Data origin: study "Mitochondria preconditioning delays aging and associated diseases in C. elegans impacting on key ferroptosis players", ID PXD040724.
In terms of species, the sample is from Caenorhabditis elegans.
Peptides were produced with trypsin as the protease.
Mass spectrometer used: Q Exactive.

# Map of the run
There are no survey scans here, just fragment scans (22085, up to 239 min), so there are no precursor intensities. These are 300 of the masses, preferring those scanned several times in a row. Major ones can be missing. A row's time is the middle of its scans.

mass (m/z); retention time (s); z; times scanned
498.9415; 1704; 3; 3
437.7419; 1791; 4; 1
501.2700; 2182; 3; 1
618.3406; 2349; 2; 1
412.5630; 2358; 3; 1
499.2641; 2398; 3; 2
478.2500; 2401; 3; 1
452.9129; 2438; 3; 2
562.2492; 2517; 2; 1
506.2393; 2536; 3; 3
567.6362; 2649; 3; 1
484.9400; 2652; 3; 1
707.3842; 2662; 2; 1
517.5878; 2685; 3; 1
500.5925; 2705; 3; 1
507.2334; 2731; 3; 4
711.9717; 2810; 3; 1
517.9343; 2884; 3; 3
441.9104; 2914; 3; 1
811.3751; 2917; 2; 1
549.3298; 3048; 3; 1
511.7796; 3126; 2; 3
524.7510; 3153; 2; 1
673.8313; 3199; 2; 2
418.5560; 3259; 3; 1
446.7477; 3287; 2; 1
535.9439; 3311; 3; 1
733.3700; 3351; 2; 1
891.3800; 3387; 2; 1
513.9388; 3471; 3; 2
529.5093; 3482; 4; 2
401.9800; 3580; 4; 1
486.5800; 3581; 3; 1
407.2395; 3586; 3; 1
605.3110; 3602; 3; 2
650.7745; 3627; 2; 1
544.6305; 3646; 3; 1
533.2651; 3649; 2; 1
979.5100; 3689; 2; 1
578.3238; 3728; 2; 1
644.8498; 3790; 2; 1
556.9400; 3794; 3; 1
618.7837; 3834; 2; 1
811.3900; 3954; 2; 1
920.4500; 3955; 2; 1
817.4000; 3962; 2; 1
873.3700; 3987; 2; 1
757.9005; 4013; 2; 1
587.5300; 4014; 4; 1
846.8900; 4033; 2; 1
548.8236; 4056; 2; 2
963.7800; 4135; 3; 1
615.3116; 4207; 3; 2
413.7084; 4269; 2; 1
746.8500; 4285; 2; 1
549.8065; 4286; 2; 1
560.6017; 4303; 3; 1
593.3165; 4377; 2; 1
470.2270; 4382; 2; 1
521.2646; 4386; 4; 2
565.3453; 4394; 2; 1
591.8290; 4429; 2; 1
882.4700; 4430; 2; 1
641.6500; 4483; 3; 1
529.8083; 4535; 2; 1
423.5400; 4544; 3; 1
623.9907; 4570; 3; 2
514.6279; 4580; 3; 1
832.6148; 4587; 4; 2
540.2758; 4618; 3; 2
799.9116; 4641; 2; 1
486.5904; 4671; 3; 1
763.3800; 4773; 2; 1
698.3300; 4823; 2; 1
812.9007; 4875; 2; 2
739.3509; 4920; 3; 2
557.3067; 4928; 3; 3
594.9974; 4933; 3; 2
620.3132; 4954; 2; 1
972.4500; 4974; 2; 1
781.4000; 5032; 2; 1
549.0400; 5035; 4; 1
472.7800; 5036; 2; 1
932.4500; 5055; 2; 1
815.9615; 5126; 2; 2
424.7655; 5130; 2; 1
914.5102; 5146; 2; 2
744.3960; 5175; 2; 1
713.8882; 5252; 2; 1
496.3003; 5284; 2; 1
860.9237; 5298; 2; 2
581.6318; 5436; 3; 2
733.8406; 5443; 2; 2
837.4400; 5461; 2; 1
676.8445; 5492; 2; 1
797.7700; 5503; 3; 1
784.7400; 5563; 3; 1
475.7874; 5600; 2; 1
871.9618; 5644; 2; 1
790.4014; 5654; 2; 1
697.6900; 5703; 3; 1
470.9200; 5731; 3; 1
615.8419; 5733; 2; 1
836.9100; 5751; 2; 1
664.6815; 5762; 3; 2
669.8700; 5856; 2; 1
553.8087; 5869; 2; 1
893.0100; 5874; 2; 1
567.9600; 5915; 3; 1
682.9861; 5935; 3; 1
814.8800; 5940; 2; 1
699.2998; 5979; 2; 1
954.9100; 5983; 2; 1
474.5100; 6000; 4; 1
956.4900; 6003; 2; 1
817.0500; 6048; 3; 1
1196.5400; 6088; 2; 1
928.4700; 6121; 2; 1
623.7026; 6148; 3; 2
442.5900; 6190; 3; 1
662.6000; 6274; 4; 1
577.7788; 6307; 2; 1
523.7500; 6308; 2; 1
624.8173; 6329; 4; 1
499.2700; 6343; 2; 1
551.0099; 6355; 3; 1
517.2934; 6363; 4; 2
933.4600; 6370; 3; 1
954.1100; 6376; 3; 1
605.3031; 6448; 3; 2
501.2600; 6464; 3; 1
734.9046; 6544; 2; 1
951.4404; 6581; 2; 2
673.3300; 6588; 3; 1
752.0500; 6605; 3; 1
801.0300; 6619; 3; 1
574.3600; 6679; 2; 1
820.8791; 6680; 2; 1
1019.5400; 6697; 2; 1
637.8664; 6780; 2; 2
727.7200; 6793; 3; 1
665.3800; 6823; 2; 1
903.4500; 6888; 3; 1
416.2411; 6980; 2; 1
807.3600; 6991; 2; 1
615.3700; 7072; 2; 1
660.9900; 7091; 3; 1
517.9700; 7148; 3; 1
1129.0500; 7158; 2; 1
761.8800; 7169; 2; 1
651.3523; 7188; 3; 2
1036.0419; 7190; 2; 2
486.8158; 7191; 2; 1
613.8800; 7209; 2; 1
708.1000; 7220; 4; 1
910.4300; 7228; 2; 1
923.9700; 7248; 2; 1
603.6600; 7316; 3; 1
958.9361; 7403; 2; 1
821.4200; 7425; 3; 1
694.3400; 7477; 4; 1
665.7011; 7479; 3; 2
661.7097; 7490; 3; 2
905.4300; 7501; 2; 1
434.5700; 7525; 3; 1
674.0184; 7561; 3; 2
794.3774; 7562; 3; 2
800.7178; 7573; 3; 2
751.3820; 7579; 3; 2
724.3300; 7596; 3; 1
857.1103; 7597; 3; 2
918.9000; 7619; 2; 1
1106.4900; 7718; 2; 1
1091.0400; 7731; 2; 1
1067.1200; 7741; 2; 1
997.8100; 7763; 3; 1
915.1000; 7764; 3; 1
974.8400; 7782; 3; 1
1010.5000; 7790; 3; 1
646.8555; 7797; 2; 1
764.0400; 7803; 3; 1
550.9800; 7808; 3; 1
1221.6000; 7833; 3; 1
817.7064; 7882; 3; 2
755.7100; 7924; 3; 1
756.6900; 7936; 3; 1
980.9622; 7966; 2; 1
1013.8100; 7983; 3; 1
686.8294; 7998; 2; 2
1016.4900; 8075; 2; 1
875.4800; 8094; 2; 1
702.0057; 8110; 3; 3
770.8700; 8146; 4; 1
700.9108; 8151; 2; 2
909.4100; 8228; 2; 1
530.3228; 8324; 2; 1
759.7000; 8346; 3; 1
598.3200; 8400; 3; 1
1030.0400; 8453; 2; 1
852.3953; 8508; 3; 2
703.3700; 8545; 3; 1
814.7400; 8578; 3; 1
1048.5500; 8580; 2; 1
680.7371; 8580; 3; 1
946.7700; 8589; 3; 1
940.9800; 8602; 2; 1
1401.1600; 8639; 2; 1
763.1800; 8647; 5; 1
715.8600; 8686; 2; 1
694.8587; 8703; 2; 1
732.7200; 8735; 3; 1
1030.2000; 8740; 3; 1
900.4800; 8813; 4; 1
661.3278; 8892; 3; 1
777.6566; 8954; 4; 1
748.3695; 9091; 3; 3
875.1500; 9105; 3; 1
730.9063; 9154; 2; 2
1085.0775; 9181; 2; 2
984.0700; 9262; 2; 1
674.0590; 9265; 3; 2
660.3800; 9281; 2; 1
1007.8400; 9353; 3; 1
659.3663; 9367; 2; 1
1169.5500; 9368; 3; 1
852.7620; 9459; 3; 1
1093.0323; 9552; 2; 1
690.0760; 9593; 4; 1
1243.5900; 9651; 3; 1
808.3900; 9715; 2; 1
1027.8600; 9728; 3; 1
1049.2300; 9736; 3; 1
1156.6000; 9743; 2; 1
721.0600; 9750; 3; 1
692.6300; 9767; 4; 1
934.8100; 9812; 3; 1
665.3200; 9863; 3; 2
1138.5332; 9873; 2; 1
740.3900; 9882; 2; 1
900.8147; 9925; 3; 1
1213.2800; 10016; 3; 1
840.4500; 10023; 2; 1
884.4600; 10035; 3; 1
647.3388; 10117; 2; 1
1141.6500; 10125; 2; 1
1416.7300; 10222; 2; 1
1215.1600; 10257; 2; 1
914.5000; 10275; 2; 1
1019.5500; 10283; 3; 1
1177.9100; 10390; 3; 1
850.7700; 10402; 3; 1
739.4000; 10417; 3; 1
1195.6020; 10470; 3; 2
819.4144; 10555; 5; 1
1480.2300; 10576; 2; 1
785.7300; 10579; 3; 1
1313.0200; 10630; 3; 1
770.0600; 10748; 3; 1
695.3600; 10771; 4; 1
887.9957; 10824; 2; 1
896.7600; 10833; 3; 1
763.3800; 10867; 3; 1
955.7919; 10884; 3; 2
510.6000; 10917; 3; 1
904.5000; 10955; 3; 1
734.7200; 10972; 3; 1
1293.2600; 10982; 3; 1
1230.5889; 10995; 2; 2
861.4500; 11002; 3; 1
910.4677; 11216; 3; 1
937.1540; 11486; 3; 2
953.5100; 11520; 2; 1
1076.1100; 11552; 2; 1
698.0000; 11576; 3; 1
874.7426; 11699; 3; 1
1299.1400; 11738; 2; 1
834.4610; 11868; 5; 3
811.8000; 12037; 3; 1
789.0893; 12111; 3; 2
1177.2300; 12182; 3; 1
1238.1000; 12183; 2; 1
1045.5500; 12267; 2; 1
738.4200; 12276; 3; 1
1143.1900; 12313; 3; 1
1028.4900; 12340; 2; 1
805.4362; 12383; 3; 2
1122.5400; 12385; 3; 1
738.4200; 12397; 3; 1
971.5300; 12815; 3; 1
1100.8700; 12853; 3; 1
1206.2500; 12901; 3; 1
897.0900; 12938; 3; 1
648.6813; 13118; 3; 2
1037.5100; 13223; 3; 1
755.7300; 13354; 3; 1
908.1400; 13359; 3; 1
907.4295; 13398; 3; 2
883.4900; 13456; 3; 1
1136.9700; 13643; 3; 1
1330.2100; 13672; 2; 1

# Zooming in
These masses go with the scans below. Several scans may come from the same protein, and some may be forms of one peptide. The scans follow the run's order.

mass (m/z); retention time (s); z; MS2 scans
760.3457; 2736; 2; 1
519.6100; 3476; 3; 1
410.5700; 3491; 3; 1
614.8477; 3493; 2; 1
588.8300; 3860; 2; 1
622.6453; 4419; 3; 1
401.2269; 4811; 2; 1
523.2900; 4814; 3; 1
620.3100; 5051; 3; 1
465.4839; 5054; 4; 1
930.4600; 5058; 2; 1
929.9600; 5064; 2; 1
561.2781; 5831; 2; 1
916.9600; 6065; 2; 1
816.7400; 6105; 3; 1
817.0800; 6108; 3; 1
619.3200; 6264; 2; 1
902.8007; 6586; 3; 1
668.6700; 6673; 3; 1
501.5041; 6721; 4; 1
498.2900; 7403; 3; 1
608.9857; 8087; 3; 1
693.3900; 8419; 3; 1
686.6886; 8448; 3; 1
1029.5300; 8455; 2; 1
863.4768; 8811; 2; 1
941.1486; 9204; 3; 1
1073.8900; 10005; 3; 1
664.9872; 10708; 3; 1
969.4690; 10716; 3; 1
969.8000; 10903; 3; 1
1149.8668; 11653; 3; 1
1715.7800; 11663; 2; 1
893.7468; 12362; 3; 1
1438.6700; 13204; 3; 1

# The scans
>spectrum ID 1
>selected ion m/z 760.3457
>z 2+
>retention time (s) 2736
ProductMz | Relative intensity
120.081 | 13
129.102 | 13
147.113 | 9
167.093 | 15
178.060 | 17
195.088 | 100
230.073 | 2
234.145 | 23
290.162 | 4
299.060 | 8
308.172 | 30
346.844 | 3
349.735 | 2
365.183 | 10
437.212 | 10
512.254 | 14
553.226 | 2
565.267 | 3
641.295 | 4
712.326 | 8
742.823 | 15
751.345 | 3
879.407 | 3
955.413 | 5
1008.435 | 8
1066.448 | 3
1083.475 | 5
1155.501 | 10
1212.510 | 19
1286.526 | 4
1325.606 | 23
Explained peaks: immonium F at 120.08, y1-H2O at 129.10, y1 at 147.11, a2 at 167.09, b2 at 195.09, y2 at 234.15, b3-H2O at 290.16, b3 at 308.17, y3 at 365.18, b4 at 437.21, y4 at 512.25, b5 at 565.27, y5 at 641.30, y6 at 712.33, precursor-H2O²⁺ at 751.35, b8 at 879.41, y8 at 955.41, b9 at 1008.44, y9-NH3 at 1066.45, y9 at 1083.48, b10 at 1155.50, y10 at 1212.51, b11 at 1286.53, y11 at 1325.61
Sequence: GHLEQNEAEFMSK
Match probability: 99%

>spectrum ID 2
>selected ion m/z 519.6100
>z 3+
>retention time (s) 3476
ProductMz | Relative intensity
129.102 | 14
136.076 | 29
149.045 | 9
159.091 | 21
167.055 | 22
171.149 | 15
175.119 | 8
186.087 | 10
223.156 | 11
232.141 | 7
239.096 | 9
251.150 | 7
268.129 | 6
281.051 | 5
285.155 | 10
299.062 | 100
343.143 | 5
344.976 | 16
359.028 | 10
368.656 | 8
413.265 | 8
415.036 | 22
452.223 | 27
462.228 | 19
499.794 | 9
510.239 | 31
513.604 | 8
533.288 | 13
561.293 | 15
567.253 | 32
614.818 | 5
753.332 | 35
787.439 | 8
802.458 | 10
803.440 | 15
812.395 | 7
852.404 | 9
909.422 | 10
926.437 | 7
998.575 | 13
Explained peaks: immonium Y at 136.08, y1 at 175.12, y2 at 232.14, y4 at 462.23, precursor-H2O³⁺ at 513.60, y9²⁺ at 533.29, y5 at 561.29, y10²⁺ at 614.82, y7 at 803.44
Sequence: QSLYYVNKVTEGR
Match probability: 99%
Probable second peptide in the scan: QGVWDYNR (2+, m/z 519.24): b2 at 186.09, b3 at 285.16, y3 at 452.22, y4 at 567.25, y5 at 753.33, y6 at 852.40, y7 at 909.42

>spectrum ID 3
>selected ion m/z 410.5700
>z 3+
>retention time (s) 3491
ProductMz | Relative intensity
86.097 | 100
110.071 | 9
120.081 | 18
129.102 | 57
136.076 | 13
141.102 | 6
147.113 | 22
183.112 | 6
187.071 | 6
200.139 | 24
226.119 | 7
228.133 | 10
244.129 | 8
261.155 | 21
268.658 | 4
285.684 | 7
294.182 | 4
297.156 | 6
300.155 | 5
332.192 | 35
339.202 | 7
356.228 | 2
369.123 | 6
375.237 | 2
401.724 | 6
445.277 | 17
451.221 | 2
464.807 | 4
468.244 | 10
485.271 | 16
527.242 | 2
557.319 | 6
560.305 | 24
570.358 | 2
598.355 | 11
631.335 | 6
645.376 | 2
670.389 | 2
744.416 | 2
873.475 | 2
Explained peaks: immonium L/I at 86.10, y1-H2O at 129.10, y1 at 147.11, int AD at 187.07, a2 at 200.14, b2 at 228.13, y2-NH3 at 244.13, y2 at 261.16, int IAD at 300.16, y3 at 332.19, b3-NH3 at 339.20, b3 at 356.23, y4 at 445.28, b4-NH3 at 468.24, b4 at 485.27, y5 at 560.31, a5 at 570.36, b5 at 598.36, y6 at 631.34, y8 at 873.48
Sequence: NLKEIADIANK as its M+1 isotope
Match probability: 99%

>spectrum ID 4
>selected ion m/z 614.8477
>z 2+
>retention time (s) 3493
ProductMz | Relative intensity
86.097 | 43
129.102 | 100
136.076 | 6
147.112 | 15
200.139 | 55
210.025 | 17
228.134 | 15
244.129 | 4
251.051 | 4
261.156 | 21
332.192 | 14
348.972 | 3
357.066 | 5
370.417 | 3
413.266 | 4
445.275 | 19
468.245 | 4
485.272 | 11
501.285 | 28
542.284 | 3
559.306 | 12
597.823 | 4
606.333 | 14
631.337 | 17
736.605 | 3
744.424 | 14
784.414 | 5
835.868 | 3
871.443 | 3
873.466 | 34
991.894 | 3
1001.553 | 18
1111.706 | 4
Explained peaks: immonium L/I at 86.10, y1-H2O at 129.10, y1 at 147.11, a2 at 200.14, b2 at 228.13, y2-NH3 at 244.13, y2 at 261.16, y3 at 332.19, y4 at 445.28, b4-NH3 at 468.25, b4 at 485.27, y9²⁺ at 501.29, y5-H2O at 542.28, precursor-NH3²⁺ at 606.33, y6 at 631.34, y7 at 744.42, b7 at 784.41, y8 at 873.47, y9 at 1001.55
Sequence: NLKEIADIANK
Match probability: 99%

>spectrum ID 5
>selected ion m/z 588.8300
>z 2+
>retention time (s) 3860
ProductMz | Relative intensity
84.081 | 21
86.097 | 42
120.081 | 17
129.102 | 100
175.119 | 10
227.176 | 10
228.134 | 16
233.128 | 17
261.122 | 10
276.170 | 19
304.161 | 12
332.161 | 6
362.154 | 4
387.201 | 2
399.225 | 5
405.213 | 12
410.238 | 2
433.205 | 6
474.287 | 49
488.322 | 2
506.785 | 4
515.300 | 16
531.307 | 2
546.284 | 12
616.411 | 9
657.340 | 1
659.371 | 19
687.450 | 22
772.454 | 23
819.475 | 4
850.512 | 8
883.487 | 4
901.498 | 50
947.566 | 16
Explained peaks: immonium K-NH3 at 84.08, immonium L/I at 86.10, immonium F at 120.08, y1 at 175.12, int IL at 227.18, b2 at 276.17, y2 at 304.16, b3-H2O at 387.20, b3 at 405.21, y3 at 433.21, y8-NH3²⁺ at 506.79, y8²⁺ at 515.30, y4 at 546.28, y5 at 659.37, y6 at 772.45, y7-H2O at 883.49, y7 at 901.50
Sequence: FKEILLEER
Match probability: 90%

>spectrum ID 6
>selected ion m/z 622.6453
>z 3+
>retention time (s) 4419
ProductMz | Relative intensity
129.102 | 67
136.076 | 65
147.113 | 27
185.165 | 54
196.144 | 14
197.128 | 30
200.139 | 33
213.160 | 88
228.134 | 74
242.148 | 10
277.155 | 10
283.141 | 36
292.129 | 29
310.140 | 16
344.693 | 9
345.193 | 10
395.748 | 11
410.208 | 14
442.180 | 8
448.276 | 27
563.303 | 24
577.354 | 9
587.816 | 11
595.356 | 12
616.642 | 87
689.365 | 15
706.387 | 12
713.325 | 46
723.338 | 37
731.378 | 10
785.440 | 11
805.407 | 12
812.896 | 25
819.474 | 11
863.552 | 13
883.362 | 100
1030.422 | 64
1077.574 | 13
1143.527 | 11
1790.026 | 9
Explained peaks: y1-H2O at 129.10, y1 at 147.11, int AK at 200.14, b2 at 242.15, int PGQ at 283.14, y7²⁺ at 442.18, y4 at 448.28, y5 at 563.30, b6-H2O at 577.35, b6 at 595.36, precursor-H2O³⁺ at 616.64, b7-NH3 at 706.39, y12²⁺ at 713.33, y6 at 723.34, y14²⁺ at 812.90, b8-NH3 at 819.47, y7 at 883.36, y8 at 1030.42, y9 at 1143.53
Sequence: QLAKPGQLFC(+57.02)C(+57.02)DSTIK
Match probability: 99%

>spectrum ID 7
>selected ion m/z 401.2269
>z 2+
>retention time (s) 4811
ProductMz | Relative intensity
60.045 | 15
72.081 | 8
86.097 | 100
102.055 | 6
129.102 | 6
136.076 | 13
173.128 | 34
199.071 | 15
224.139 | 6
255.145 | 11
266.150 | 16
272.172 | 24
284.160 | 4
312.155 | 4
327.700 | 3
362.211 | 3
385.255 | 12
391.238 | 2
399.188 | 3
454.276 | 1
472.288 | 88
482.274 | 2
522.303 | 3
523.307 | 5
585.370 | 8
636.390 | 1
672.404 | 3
Explained peaks: immonium S at 60.05, immonium L/I at 86.10, a1 at 102.06, b2-H2O at 199.07, y2-NH3 at 255.15, y2 at 272.17, b3-H2O at 312.16, y6-H2O²⁺ at 327.70, y3 at 385.26, b4-H2O at 399.19, y4-H2O at 454.28, y4 at 472.29, y5 at 585.37, y6 at 672.40
Sequence: (+42.01)-SSLSIPR
Match probability: 99%

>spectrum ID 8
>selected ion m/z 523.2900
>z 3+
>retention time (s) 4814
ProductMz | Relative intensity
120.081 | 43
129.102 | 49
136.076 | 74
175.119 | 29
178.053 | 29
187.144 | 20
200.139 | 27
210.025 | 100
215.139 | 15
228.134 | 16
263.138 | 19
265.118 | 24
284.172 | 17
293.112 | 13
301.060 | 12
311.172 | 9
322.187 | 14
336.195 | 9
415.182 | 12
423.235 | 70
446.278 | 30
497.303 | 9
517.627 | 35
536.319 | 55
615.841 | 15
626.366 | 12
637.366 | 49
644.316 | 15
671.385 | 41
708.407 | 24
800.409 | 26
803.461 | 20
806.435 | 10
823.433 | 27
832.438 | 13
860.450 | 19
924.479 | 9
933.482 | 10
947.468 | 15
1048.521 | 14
Explained peaks: immonium F at 120.08, y1 at 175.12, y2 at 322.19, int PTTD at 415.18, y3 at 423.24, b4 at 446.28, y4 at 536.32, b6-H2O at 626.37, y5 at 637.37, y6 at 708.41, y7 at 823.43, b8 at 860.45, y8 at 924.48
Sequence: KVFAPTTDATITFR
Match probability: 99%

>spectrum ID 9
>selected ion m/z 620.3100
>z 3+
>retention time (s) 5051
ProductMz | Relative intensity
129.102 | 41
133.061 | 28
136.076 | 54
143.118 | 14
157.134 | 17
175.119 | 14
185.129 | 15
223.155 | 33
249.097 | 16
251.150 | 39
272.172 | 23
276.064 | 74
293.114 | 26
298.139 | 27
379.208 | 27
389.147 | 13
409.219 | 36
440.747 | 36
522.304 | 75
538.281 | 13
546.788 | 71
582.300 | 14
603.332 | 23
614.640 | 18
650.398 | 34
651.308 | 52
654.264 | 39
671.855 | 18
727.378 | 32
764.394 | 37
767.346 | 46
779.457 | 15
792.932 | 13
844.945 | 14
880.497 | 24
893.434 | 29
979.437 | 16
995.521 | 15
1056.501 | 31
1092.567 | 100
Explained peaks: y1 at 175.12, int HI-CO at 223.16, int HI at 251.15, b2 at 276.06, int IQH at 379.21, b3 at 389.15, y3 at 409.22, y7²⁺ at 440.75, y4 at 522.30, y9-NH3²⁺ at 538.28, y9²⁺ at 546.79, y10²⁺ at 603.33, precursor-NH3³⁺ at 614.64, y5 at 650.40, b5 at 654.26, y11²⁺ at 671.86, y12-NH3²⁺ at 727.38, b6 at 767.35, y7 at 880.50, b8 at 979.44, y8 at 995.52, y9 at 1092.57
Sequence: DC(+57.02)IQHIPDTEKLFSR
Match probability: 99%

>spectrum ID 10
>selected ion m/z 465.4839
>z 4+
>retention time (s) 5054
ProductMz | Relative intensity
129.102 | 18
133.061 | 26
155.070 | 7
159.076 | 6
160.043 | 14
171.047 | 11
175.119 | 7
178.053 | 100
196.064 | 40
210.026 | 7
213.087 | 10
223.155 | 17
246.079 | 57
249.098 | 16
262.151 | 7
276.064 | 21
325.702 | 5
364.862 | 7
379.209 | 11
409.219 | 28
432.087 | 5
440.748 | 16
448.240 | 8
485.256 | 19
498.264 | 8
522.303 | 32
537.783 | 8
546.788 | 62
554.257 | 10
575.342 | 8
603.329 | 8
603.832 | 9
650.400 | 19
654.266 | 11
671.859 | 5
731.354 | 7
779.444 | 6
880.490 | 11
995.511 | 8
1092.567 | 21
Same neutral mass as scan 9, at another charge and at about the same time. Shared peaks include scan 9's y5, y7, y7²⁺, y8, y9, y9²⁺, y10²⁺ and y11²⁺.
Explained peaks: y1 at 175.12, int PD at 213.09, y2 at 262.15, b2 at 276.06, y5²⁺ at 325.70, y9³⁺ at 364.86, int IQH at 379.21, y3 at 409.22, y7²⁺ at 440.75, y11³⁺ at 448.24, y8²⁺ at 498.26, y4 at 522.30, y9-H2O²⁺ at 537.78, y9²⁺ at 546.79, y10²⁺ at 603.33, y10²⁺ iso1 at 603.83, y5 at 650.40, b5 at 654.27, y11²⁺ at 671.86, y6 at 779.44, y7 at 880.49, y8 at 995.51, y9 at 1092.57
Sequence: DC(+57.02)IQHIPDTEKLFSR
Match probability: 99%

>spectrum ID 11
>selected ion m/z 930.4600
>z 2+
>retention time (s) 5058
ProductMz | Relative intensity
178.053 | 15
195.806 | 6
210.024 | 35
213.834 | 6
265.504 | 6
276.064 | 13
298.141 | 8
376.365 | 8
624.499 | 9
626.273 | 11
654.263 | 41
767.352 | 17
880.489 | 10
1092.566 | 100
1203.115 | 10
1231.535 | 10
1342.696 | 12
Explained peaks: b2 at 276.06, a5 at 626.27, b5 at 654.26, b6 at 767.35, y7 at 880.49, y9 at 1092.57, y11 at 1342.70
Sequence: DC(+57.02)IQHIPDTEKLFSR as its M+1 isotope
Match probability: 90%

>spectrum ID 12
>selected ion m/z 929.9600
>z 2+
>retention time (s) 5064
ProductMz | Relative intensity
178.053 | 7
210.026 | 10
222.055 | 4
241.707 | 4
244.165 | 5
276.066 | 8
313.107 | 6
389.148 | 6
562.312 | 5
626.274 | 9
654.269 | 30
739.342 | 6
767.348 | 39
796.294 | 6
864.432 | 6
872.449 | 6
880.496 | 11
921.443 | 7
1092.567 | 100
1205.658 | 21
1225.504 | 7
The same neutral mass as scan 10, at another charge and at about the same time. Shared peaks include that scan's b2, b5, y7 and y9.
Explained peaks: b2 at 276.07, b3 at 389.15, a5 at 626.27, b5 at 654.27, b6 at 767.35, y14²⁺ at 872.45, y7 at 880.50, precursor-NH3²⁺ at 921.44, y9 at 1092.57, y10 at 1205.66
Sequence: DC(+57.02)IQHIPDTEKLFSR
Match probability: 90%

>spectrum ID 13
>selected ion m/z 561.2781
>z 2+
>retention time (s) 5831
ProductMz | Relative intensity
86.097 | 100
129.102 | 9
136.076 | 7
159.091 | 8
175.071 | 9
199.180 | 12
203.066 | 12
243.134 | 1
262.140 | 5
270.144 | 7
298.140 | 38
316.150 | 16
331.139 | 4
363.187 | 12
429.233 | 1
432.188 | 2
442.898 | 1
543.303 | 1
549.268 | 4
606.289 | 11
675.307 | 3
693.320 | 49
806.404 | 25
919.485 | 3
Explained peaks: immonium L/I at 86.10, y1-H2O at 129.10, immonium W at 159.09, a2 at 175.07, b2 at 203.07, y2 at 262.14, b3-H2O at 298.14, b3 at 316.15, int SGW at 331.14, y3 at 363.19, b4 at 429.23, int SGWT at 432.19, y4 at 549.27, y5 at 606.29, y6-H2O at 675.31, y6 at 693.32, y7 at 806.40, y8 at 919.49
Sequence: DSLISGWTDK
Match probability: 99%

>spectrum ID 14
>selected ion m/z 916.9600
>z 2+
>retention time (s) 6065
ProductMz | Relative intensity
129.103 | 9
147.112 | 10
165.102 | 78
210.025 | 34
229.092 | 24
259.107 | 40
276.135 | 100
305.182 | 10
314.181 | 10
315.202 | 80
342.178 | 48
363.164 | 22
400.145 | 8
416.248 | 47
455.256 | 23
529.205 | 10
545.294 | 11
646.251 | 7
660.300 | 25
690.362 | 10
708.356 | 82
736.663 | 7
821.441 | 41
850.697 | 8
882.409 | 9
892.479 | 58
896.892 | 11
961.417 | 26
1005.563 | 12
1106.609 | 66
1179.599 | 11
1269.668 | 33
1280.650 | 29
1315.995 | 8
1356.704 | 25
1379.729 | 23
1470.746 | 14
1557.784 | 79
Explained peaks: y1-H2O at 129.10, y1 at 147.11, b2-NH3 at 259.11, b2 at 276.14, y3 at 315.20, b3 at 363.16, y4 at 416.25, y5 at 545.29, y6 at 708.36, y7 at 821.44, y8 at 892.48, y9 at 1005.56, y10 at 1106.61, y11 at 1269.67, y12 at 1356.70, y13 at 1470.75, y14 at 1557.78
Sequence: FQSNSYTLAIYETPAK
Match probability: 99%

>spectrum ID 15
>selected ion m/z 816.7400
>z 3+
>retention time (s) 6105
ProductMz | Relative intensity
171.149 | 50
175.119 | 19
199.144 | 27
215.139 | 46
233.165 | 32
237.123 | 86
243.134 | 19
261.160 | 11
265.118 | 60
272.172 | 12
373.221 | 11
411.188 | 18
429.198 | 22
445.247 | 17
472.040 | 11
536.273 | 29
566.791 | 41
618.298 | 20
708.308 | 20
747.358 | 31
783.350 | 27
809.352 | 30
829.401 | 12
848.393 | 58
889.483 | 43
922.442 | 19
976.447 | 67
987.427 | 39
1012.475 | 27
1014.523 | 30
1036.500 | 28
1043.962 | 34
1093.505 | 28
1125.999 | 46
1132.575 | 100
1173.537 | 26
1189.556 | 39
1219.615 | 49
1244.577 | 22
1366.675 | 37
Explained peaks: y1 at 175.12, a2 at 215.14, b2 at 243.13, y2 at 272.17, y3 at 373.22, b4-H2O at 411.19, b4 at 429.20, y5 at 618.30, y6 at 747.36, y7 at 848.39, y8 at 976.45, y10 at 1189.56
Sequence: EIADIANKTGFVNVQTENMTPR
Match probability: 90%

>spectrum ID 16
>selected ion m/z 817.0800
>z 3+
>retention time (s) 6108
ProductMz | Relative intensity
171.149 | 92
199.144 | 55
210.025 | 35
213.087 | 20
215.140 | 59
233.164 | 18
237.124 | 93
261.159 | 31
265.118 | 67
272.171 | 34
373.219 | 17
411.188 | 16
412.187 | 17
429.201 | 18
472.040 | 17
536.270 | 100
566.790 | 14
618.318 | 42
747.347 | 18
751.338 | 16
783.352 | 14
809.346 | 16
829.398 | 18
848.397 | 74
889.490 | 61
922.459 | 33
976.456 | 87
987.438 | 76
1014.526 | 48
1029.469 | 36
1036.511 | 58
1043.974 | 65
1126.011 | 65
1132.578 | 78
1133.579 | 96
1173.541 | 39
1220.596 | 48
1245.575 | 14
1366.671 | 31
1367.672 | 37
Explained peaks: a2 at 215.14, y2 at 272.17, y3 at 373.22, b4-H2O at 411.19, b4 at 429.20, y6 at 747.35, y7 at 848.40, y8 at 976.46
Sequence: EIADIANKTGFVNVQTENMTPR as its M+1 isotope
Match probability: 75%
Could also be: EIADIAN(+0.98)KTGFVNVQTENMTPR 10%; EIADIANKTGFVN(+0.98)VQTENMTPR 5%
Either deamidation, or the instrument picked a heavier isotope.

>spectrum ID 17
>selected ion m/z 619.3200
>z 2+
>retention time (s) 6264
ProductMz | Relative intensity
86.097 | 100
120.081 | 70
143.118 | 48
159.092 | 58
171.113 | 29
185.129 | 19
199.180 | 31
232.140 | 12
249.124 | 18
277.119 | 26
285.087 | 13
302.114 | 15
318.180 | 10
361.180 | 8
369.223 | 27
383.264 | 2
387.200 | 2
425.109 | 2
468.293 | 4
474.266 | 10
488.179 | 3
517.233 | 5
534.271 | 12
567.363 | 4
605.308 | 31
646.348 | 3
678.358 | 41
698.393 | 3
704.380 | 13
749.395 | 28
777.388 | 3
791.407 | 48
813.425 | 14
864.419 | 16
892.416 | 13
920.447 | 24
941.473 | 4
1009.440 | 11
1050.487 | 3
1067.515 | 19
Explained peaks: immonium F at 120.08, a2 at 143.12, b2 at 171.11, b3 at 318.18, y7-H2O²⁺ at 387.20, y4 at 534.27, y5 at 605.31, y6 at 704.38, y7 at 791.41, y8 at 920.45, y9-NH3 at 1050.49, y9 at 1067.52
Sequence: AVFESVAEVMR
Match probability: 90%
Probable second peptide in the scan: ADWDAGFIEGR (2+, m/z 618.79): y2 at 232.14, y3 at 361.18, y4 at 474.27, b4 at 488.18, y6 at 678.36, y7 at 749.40, y8 at 864.42

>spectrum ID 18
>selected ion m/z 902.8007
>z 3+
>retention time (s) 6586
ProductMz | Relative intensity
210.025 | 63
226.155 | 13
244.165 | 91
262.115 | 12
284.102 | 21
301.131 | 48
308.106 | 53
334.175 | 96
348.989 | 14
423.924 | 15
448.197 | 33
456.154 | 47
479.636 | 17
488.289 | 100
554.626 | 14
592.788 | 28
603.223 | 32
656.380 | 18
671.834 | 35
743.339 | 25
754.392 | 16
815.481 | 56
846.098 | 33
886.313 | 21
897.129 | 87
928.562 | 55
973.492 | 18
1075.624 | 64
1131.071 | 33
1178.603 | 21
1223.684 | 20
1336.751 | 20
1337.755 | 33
Explained peaks: y2-H2O at 226.16, y2 at 244.17, int NW at 301.13, b3 at 334.18, int WNF at 448.20, y4 at 488.29, b10²⁺ at 592.79, y7 at 815.48, y20³⁺ at 846.10, precursor-NH3³⁺ at 897.13, y8 at 928.56, y9 at 1075.62, y19-NH3²⁺ at 1178.60, y11 at 1336.75
Sequence: LGYIEKDNHNWNFFLAQKPFPK
Match probability: 90%

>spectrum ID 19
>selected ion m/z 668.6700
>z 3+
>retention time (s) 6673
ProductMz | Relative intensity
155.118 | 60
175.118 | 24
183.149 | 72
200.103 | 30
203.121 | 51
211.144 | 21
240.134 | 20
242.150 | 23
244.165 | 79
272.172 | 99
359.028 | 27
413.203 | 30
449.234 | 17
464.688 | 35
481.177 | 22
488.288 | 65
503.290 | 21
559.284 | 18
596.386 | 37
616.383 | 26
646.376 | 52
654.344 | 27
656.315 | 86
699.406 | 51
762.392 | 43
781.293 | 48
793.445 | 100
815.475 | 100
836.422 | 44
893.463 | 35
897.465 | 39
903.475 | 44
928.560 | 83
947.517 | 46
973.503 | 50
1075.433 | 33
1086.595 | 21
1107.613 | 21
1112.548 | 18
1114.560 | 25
Explained peaks: y2 at 244.17, b7²⁺ at 464.69, b4 at 481.18, y4 at 488.29, y5 at 616.38, b6 at 781.29, y7 at 815.48, y8 at 928.56, b8 at 1075.43
Sequence: DNHNWNFFLAQKPFPK as its M+1 isotope
Match probability: 99%

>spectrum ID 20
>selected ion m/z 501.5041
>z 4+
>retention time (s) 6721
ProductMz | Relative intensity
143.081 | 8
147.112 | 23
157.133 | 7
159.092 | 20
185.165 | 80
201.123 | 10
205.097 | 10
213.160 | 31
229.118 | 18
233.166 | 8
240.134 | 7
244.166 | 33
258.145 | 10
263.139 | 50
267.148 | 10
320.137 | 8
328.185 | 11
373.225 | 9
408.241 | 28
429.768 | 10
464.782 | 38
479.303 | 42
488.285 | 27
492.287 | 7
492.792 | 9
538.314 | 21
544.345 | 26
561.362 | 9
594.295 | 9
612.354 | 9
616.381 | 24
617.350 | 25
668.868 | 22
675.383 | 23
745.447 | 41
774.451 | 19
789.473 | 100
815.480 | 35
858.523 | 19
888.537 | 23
Compared with scan 18, the neutral mass is about 703.39 Da lighter. Shared peaks include scan 18's y2, y4 and y7.
Explained peaks: y1 at 147.11, immonium W at 159.09, y2 at 244.17, y3-H2O at 373.23, y7²⁺ at 408.24, y8²⁺ at 464.78, y4 at 488.29, y9²⁺ at 538.31, y5 at 616.38, y11²⁺ at 668.87, y7 at 815.48
Sequence: DNHNWNFFLAQKPFPK
Match probability: 99%

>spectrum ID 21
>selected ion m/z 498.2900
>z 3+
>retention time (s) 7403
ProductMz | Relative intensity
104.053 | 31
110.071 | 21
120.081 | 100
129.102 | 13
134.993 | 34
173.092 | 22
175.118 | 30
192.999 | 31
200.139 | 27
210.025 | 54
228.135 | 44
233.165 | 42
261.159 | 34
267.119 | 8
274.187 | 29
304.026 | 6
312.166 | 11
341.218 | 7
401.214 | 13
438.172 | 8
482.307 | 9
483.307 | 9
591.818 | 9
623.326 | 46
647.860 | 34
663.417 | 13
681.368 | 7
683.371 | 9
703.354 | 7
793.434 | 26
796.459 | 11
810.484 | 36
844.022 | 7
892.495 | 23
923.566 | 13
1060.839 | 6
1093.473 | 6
Explained peaks: immonium H at 110.07, immonium F at 120.08, y1 at 175.12, int IN-CO at 200.14, int IN at 228.14, a2 at 233.17, b2 at 261.16, y2 at 274.19, y5²⁺ at 312.17, int LIN at 341.22, y5 at 623.33, y7 at 793.43, y8 at 892.50
Sequence: FLINIVGIPHDVR
Match probability: 99%

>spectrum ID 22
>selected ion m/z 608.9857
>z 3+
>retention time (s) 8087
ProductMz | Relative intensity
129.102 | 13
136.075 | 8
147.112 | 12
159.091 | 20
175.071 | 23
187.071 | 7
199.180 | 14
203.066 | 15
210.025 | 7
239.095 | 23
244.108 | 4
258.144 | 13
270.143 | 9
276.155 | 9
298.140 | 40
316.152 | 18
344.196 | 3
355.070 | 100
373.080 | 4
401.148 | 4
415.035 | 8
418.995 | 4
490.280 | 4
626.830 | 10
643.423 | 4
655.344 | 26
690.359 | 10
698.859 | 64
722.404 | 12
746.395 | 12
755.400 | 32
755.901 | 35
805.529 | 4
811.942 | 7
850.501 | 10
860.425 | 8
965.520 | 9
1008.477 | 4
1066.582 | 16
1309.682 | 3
Relative to scan 13, the neutral mass is about 703.39 Da heavier. The peaks in common include that scan's b2 and b3. Moved by the same mass: that scan's y2 to 965.52 (y8 here), y3 to 1066.58 (y9 here), y5 to 1309.68 (y11 here).
Explained peaks: y1-H2O at 129.10, immonium Y at 136.08, y1 at 147.11, immonium W at 159.09, a2 at 175.07, b2 at 203.07, int GW at 244.11, y2-H2O at 258.14, y2 at 276.16, b3-H2O at 298.14, b3 at 316.15, y10²⁺ at 626.83, y11²⁺ at 655.34, y12²⁺ at 698.86, y6 at 722.40, y13-H2O²⁺ at 746.40, y13²⁺ at 755.40, y13²⁺ iso1 at 755.90, y14²⁺ at 811.94, y7 at 850.50, b8 at 860.43, y8 at 965.52, y9 at 1066.58, y11 at 1309.68
Sequence: DSLISGWTDKLGYIEK
Match probability: 99%

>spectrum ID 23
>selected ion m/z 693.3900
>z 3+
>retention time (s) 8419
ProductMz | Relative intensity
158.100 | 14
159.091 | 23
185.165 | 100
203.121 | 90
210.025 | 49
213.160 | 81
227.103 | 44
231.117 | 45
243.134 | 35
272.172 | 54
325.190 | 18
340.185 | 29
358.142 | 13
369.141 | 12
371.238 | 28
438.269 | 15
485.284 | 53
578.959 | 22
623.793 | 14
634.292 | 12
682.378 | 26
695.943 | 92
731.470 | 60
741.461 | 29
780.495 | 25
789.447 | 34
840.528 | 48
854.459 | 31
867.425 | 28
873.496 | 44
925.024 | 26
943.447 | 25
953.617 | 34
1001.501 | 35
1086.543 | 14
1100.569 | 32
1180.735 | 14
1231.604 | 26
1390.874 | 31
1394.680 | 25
Explained peaks: a2 at 203.12, b2 at 231.12, y2 at 272.17, y3 at 371.24, int PLNL at 438.27, y12²⁺ at 695.94, y13²⁺ at 731.47, y6 at 741.46, y7 at 840.53, b15²⁺ at 854.46, y8 at 953.62, y10 at 1180.74, y12 at 1390.87
Sequence: MVEEQAPLNLIVELKVPR
Match probability: 99%

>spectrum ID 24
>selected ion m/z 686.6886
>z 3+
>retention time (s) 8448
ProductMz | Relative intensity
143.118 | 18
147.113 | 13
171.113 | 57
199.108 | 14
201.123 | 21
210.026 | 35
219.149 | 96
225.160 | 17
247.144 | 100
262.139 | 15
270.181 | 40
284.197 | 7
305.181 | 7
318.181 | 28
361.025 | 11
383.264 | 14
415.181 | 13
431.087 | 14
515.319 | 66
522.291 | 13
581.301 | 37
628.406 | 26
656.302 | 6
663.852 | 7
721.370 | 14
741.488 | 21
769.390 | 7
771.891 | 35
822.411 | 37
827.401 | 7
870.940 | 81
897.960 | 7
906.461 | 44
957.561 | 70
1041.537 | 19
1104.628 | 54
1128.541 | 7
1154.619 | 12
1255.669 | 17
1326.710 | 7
Explained peaks: y1 at 147.11, int PT-CO at 171.11, int PT at 199.11, a2 at 219.15, b2 at 247.14, y2 at 262.14, b3 at 318.18, int PTTD at 415.18, y4 at 522.29, y11²⁺ at 663.85, y12²⁺ at 721.37, y13²⁺ at 771.89, y14²⁺ at 822.41, y15²⁺ at 870.94, y16²⁺ at 906.46, y8 at 1041.54, y9 at 1154.62, y10 at 1255.67, y11 at 1326.71
Sequence: VFAPTTDATITFRDFLDK
Match probability: 99%

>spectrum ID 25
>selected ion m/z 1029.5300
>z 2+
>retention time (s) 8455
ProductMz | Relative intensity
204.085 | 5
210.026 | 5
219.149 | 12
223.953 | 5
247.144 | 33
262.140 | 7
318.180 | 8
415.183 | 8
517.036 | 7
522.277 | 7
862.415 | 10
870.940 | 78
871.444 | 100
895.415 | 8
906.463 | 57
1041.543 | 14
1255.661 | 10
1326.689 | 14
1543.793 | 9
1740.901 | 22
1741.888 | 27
The same neutral mass as scan 24, in a different charge state and at about the same time. Shared peaks include that scan's b2, b3, y2, y8, y10, y11, y15²⁺ and y16²⁺.
Explained peaks: a2 at 219.15, b2 at 247.14, y2 at 262.14, b3 at 318.18, int PTTD at 415.18, y15-NH3²⁺ at 862.42, y15²⁺ at 870.94, y15²⁺ iso1 at 871.44, y16²⁺ at 906.46, y8 at 1041.54, y10 at 1255.66, y11 at 1326.69, y15 at 1740.90
Sequence: VFAPTTDATITFRDFLDK
Match probability: 90%

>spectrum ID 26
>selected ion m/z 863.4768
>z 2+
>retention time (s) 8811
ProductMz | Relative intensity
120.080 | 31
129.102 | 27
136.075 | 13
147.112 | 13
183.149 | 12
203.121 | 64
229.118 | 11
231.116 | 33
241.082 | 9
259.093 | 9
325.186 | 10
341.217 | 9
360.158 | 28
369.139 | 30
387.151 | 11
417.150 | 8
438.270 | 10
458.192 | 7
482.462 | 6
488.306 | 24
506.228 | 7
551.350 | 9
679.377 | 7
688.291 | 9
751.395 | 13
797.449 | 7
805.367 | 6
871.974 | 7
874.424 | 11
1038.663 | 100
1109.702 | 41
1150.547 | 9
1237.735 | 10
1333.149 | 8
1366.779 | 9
Explained peaks: y1-H2O at 129.10, y1 at 147.11, a2 at 203.12, int VE at 229.12, b2 at 231.12, int EE-H2O at 241.08, int EE at 259.09, int PLN at 325.19, int LNL at 341.22, b3 at 360.16, int EEQ-H2O at 369.14, int EEQ at 387.15, int PLNL at 438.27, y4 at 488.31, int PLNLI at 551.35, b6 at 688.29, y9 at 1038.66, y10 at 1109.70, y11 at 1237.74, y12 at 1366.78
Sequence: MVEEQAPLNLIVELK
Match probability: 99%

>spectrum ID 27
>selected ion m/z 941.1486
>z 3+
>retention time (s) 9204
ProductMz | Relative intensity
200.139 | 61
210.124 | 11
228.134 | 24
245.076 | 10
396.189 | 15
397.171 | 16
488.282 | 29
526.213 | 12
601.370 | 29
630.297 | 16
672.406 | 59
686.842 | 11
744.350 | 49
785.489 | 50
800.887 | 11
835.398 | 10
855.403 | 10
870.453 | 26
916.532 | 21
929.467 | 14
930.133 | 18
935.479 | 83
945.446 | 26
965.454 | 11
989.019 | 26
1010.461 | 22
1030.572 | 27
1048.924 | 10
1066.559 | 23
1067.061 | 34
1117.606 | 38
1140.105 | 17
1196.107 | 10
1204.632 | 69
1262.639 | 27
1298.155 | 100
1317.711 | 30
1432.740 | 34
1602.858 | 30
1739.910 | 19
Explained peaks: a2 at 200.14, b2-H2O at 210.12, b2 at 228.13, int DE at 245.08, b4-H2O at 396.19, b4-NH3 at 397.17, y4 at 488.28, b5-NH3 at 526.21, y5 at 601.37, b12-NH3²⁺ at 630.30, y6 at 672.41, b13-NH3²⁺ at 686.84, b14-NH3²⁺ at 744.35, y7 at 785.49, b15-NH3²⁺ at 800.89, y16²⁺ at 870.45, y8 at 916.53, precursor-NH3³⁺ at 935.48, b9-H2O at 965.45, b19-NH3²⁺ at 1010.46, y9 at 1030.57, y20²⁺ at 1066.56, y20²⁺ iso1 at 1067.06, y10 at 1117.61, y21²⁺ at 1140.11, y22-NH3²⁺ at 1196.11, y11 at 1204.63, y12 at 1317.71, y13 at 1432.74, y15 at 1602.86, y16 at 1739.91
Sequence: QVADEFGVHVHGIDLSSNMLAIALER
Match probability: 99%

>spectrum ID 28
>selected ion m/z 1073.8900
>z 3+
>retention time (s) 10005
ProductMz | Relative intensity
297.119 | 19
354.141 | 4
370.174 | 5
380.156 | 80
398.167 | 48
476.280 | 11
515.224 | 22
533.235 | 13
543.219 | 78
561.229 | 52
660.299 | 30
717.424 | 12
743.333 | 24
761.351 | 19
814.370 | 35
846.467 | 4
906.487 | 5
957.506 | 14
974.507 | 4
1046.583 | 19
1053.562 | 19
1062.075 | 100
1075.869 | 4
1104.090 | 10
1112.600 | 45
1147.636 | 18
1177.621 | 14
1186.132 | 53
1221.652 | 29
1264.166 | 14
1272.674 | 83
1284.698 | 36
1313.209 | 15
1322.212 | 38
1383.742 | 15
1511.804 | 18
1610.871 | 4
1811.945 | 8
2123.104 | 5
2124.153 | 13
Explained peaks: b3-NH3 at 297.12, b4-NH3 at 398.17, y4 at 476.28, b5-NH3 at 561.23, b6-NH3 at 660.30, y6 at 717.42, b7-NH3 at 761.35, y7 at 846.47, y16²⁺ at 906.49, y9 at 1046.58, y19-NH3²⁺ at 1053.56, y19²⁺ at 1062.08, y20-NH3²⁺ at 1104.09, y20²⁺ at 1112.60, y10 at 1147.64, y21-NH3²⁺ at 1177.62, y21²⁺ at 1186.13, y22²⁺ at 1221.65, y11 at 1284.70, y24-NH3²⁺ at 1313.21, y12 at 1383.74, y13 at 1511.80, y14 at 1610.87, y16 at 1811.95, y19 at 2123.10
Sequence: QGQTYVTAFTPLTSNVQVHTSLEQLSTIR
Match probability: 99%

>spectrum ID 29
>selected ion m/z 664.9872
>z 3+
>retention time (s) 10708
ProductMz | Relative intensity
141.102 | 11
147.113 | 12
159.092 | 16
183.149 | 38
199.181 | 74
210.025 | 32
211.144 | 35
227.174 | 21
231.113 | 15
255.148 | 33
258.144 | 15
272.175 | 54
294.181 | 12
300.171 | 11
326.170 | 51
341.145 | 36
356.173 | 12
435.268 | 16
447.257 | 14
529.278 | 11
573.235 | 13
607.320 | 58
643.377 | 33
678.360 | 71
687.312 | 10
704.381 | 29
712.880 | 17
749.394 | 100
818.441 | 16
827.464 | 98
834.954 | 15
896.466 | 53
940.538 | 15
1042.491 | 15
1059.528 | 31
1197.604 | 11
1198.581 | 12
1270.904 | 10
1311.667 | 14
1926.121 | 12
Explained peaks: y3 at 435.27, int PLGFN at 529.28, y5 at 607.32, y6 at 678.36, y7 at 749.39, y8 at 896.47, y9-NH3 at 1042.49, y9 at 1059.53
Sequence: EFEPLGFNYFAAGDFIR
Match probability: 90%

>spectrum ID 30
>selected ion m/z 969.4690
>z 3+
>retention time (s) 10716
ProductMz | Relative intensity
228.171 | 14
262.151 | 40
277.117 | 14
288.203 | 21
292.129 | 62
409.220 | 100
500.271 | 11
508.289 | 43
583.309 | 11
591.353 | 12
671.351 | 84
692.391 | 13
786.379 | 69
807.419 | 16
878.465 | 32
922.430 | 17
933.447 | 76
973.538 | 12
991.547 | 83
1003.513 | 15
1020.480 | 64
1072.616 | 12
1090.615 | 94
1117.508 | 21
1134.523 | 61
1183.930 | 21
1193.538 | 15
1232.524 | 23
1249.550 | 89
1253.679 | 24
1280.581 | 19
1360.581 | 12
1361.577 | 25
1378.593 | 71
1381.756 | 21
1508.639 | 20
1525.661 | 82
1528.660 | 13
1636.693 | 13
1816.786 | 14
Explained peaks: b2 at 228.17, y2 at 262.15, int FE at 277.12, int YQ at 292.13, y3 at 409.22, y4 at 508.29, b5 at 591.35, y5 at 671.35, y6 at 786.38, b7 at 807.42, b8 at 878.47, y7 at 933.45, b9-H2O at 973.54, b9 at 991.55, y8 at 1020.48, b10 at 1090.62, y9 at 1134.52, y10-NH3 at 1232.52, y10 at 1249.55, b11 at 1253.68, y11-H2O at 1360.58, y11-NH3 at 1361.58, y11 at 1378.59, y12-NH3 at 1508.64, y12 at 1525.66, y13-NH3 at 1636.69, y14 at 1816.79
Sequence: VKYSITDALVYQFEDNSFDYVFSR
Match probability: 99%

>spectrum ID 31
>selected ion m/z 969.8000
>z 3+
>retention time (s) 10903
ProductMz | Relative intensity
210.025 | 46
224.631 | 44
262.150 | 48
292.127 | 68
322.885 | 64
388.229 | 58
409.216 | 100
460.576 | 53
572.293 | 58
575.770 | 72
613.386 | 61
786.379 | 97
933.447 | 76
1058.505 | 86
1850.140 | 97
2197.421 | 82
Explained peaks: y2 at 262.15, y3 at 409.22, y6 at 786.38, y7 at 933.45
Sequence: VKYSITDALVYQFEDNSFDYVFSR as its M+1 isotope
Match probability: 50%
Could also be: VKYSITDALVYQ(+0.98)FEDNSFDYVFSR 5%; none of these 45%
Either deamidation, or the instrument picked a heavier isotope.

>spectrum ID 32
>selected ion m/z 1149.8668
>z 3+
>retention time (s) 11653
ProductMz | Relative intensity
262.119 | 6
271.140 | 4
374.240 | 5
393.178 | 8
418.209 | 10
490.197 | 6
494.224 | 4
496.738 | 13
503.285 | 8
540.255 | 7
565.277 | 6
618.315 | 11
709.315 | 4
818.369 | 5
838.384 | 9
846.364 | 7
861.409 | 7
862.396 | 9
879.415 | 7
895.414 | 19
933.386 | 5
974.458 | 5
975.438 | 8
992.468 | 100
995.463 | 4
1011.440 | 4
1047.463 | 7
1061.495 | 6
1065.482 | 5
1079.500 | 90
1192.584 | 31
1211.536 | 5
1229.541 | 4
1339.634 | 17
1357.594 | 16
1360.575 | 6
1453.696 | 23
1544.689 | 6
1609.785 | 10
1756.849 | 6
Explained peaks: int NF at 262.12, int GVN at 271.14, y3 at 374.24, b3 at 393.18, int FGVN at 418.21, int PGGYD at 490.20, b4 at 494.22, y9²⁺ at 496.74, y4 at 503.29, y10²⁺ at 540.26, y5 at 618.32, b6 at 709.32, y7 at 838.38, b8-H2O at 861.41, b8-NH3 at 862.40, b8 at 879.42, y8 at 895.41, y9-H2O at 974.46, y9-NH3 at 975.44, y9 at 992.47, b10-H2O at 1047.46, y10-H2O at 1061.50, b10 at 1065.48, y10 at 1079.50, y11 at 1192.58, b11-NH3 at 1211.54, b12 at 1357.59, y13 at 1453.70, y15 at 1609.79, y16 at 1756.85
Sequence: TQYTNTGIDAYEWM(+15.99)FGVNFISPGGYDENLK as its M+1 isotope
Match probability: 95%

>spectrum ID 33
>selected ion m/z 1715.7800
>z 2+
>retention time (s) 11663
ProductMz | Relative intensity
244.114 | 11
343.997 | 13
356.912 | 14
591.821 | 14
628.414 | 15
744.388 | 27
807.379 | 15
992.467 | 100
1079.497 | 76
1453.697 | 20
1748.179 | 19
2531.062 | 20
Explained peaks: y9 at 992.47, y10 at 1079.50, y13 at 1453.70
Sequence: TQYTNTGIDAYEWMFGVNFISPGGYDENLK
Match probability: 60%
Could also be: none of these 40%

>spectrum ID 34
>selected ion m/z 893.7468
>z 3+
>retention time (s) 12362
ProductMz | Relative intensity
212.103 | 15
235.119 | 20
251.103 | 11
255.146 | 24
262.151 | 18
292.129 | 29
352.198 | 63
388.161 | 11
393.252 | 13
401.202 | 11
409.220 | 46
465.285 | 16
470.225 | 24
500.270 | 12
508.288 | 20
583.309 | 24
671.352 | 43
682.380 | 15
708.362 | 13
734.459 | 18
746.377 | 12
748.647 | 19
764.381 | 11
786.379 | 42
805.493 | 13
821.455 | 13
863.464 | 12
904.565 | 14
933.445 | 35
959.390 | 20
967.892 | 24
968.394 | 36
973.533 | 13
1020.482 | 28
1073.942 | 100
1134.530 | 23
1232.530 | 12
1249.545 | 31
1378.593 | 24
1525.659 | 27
Relative to scan 30, the neutral mass is about 227.17 Da lighter. Shared peaks include that scan's y5, y6, y7, y8, y9, y10, y11 and y12. Moved by the same mass: scan 30's b9 to 764.38 (b7 here).
Explained peaks: b2 at 251.10, y2 at 262.15, int YQ at 292.13, int ITDA at 401.20, y3 at 409.22, y4 at 508.29, y5 at 671.35, b7-H2O at 746.38, b7 at 764.38, y6 at 786.38, y7 at 933.45, y8 at 1020.48, y9 at 1134.53, y10-NH3 at 1232.53, y10 at 1249.55, y11 at 1378.59, y12 at 1525.66
Sequence: YSITDALVYQFEDNSFDYVFSR
Match probability: 99%

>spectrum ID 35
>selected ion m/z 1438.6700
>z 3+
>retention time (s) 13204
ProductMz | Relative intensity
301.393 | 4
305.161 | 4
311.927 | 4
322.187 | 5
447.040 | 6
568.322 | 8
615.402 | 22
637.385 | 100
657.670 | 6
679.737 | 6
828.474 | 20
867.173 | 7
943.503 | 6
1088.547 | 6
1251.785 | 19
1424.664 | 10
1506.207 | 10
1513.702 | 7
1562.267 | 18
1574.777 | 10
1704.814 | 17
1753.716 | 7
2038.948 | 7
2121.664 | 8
Explained peaks: y2-NH3 at 305.16, y2 at 322.19, y4 at 568.32, y6 at 828.47, y7 at 943.50, y17²⁺ at 1088.55, y25²⁺ at 1562.27, y12 at 1574.78, y28²⁺ at 1704.81
Sequence: TTDSDGNNTGLDLYTVDQVEHSN(+0.98)YVEQNFLDFIFVFR
Match probability: 25%
Could also be: TTDSDGNNTGLDLYTVDQ(+0.98)VEHSNYVEQNFLDFIFVFR 15%; TTDSDGNNTGLDLYTVDQVEHSNYVEQN(+0.98)FLDFIFVFR 5%; TTDSDGNNTGLDLYTVDQVEHSNYVEQ(+0.98)NFLDFIFVFR 5%; none of these 50%
Localization is not certain.

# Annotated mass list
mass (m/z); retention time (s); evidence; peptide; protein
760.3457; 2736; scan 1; GHLEQNEAEFMSK; pmt-2
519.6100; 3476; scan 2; QSLYYVNKVTEGR; pmt-2
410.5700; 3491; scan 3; NLKEIADIANK as its M+1 isotope; pmt-2
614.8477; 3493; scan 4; NLKEIADIANK; pmt-2
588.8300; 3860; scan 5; FKEILLEER; pmt-2
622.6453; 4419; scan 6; QLAKPGQLFC(+57.02)C(+57.02)DSTIK; grd-3
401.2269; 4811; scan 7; (+42.01)-SSLSIPR; pmt-2
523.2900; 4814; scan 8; KVFAPTTDATITFR; pmt-2
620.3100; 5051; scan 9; DC(+57.02)IQHIPDTEKLFSR; pmt-2
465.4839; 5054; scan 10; DC(+57.02)IQHIPDTEKLFSR; pmt-2
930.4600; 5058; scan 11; DC(+57.02)IQHIPDTEKLFSR as its M+1 isotope; pmt-2
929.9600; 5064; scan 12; DC(+57.02)IQHIPDTEKLFSR; pmt-2
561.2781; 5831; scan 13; DSLISGWTDK; pmt-2
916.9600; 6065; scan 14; FQSNSYTLAIYETPAK; grd-3
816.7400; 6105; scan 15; EIADIANKTGFVNVQTENMTPR; pmt-2
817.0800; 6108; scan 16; EIADIANKTGFVNVQTENMTPR as its M+1 isotope (uncertain); pmt-2
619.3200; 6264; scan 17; AVFESVAEVMR; ZK673.2
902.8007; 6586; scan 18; LGYIEKDNHNWNFFLAQKPFPK; pmt-2
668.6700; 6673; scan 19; DNHNWNFFLAQKPFPK as its M+1 isotope; pmt-2
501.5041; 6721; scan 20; DNHNWNFFLAQKPFPK; pmt-2
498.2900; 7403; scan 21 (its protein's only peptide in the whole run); FLINIVGIPHDVR; glna-1 (rests on one peptide)
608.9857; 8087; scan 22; DSLISGWTDKLGYIEK; pmt-2
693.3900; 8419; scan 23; MVEEQAPLNLIVELKVPR; ZK673.2
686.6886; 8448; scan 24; VFAPTTDATITFRDFLDK; pmt-2
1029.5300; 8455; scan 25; VFAPTTDATITFRDFLDK; pmt-2
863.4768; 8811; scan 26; MVEEQAPLNLIVELK; ZK673.2
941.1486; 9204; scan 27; QVADEFGVHVHGIDLSSNMLAIALER; pmt-2
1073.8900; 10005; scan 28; QGQTYVTAFTPLTSNVQVHTSLEQLSTIR; pmt-2
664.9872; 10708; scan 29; EFEPLGFNYFAAGDFIR; ZK673.2
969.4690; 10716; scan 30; VKYSITDALVYQFEDNSFDYVFSR; pmt-2
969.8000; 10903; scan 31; VKYSITDALVYQFEDNSFDYVFSR as its M+1 isotope (uncertain); pmt-2, if the peptide is right
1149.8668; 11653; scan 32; TQYTNTGIDAYEWM(+15.99)FGVNFISPGGYDENLK as its M+1 isotope; pmt-2
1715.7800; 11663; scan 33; TQYTNTGIDAYEWMFGVNFISPGGYDENLK (uncertain); pmt-2, if the peptide is right
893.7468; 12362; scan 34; YSITDALVYQFEDNSFDYVFSR; pmt-2
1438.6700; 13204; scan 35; TTDSDGNNTGLDLYTVDQVEHSN(+0.98)YVEQNFLDFIFVFR (only a guess); pmt-2, if the peptide is right

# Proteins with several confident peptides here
- Scans 1, 2, 3, 4, 5, 7, 8, 9, 10, 11, 12, 13, 15, 16, 18, 19, 20, 22, 24, 25, 27, 28, 30, 32 and 34: 18 peptides of Phosphoethanolamine N-methyltransferase 2 (pmt-2, Q22993). These scans cover residues 2-21, 35-63, 166-214, 241-266, 275-313, 353-399 and 406-437 of its 437 residues. Scans 31, 33 and 35 may belong here too.
- Scans 6 and 14: 2 peptides of Ground-like domain-containing protein (grd-3, Q9TYW7). These scans cover residues 27-42 and 105-120 of its 181 residues.
- Scans 17, 23, 26 and 29: 4 peptides of Probable adenylate kinase isoenzyme ZK673.2 (ZK673.2, Q09629). These scans cover residues 24-40, 97-114 and 199-209 of its 222 residues.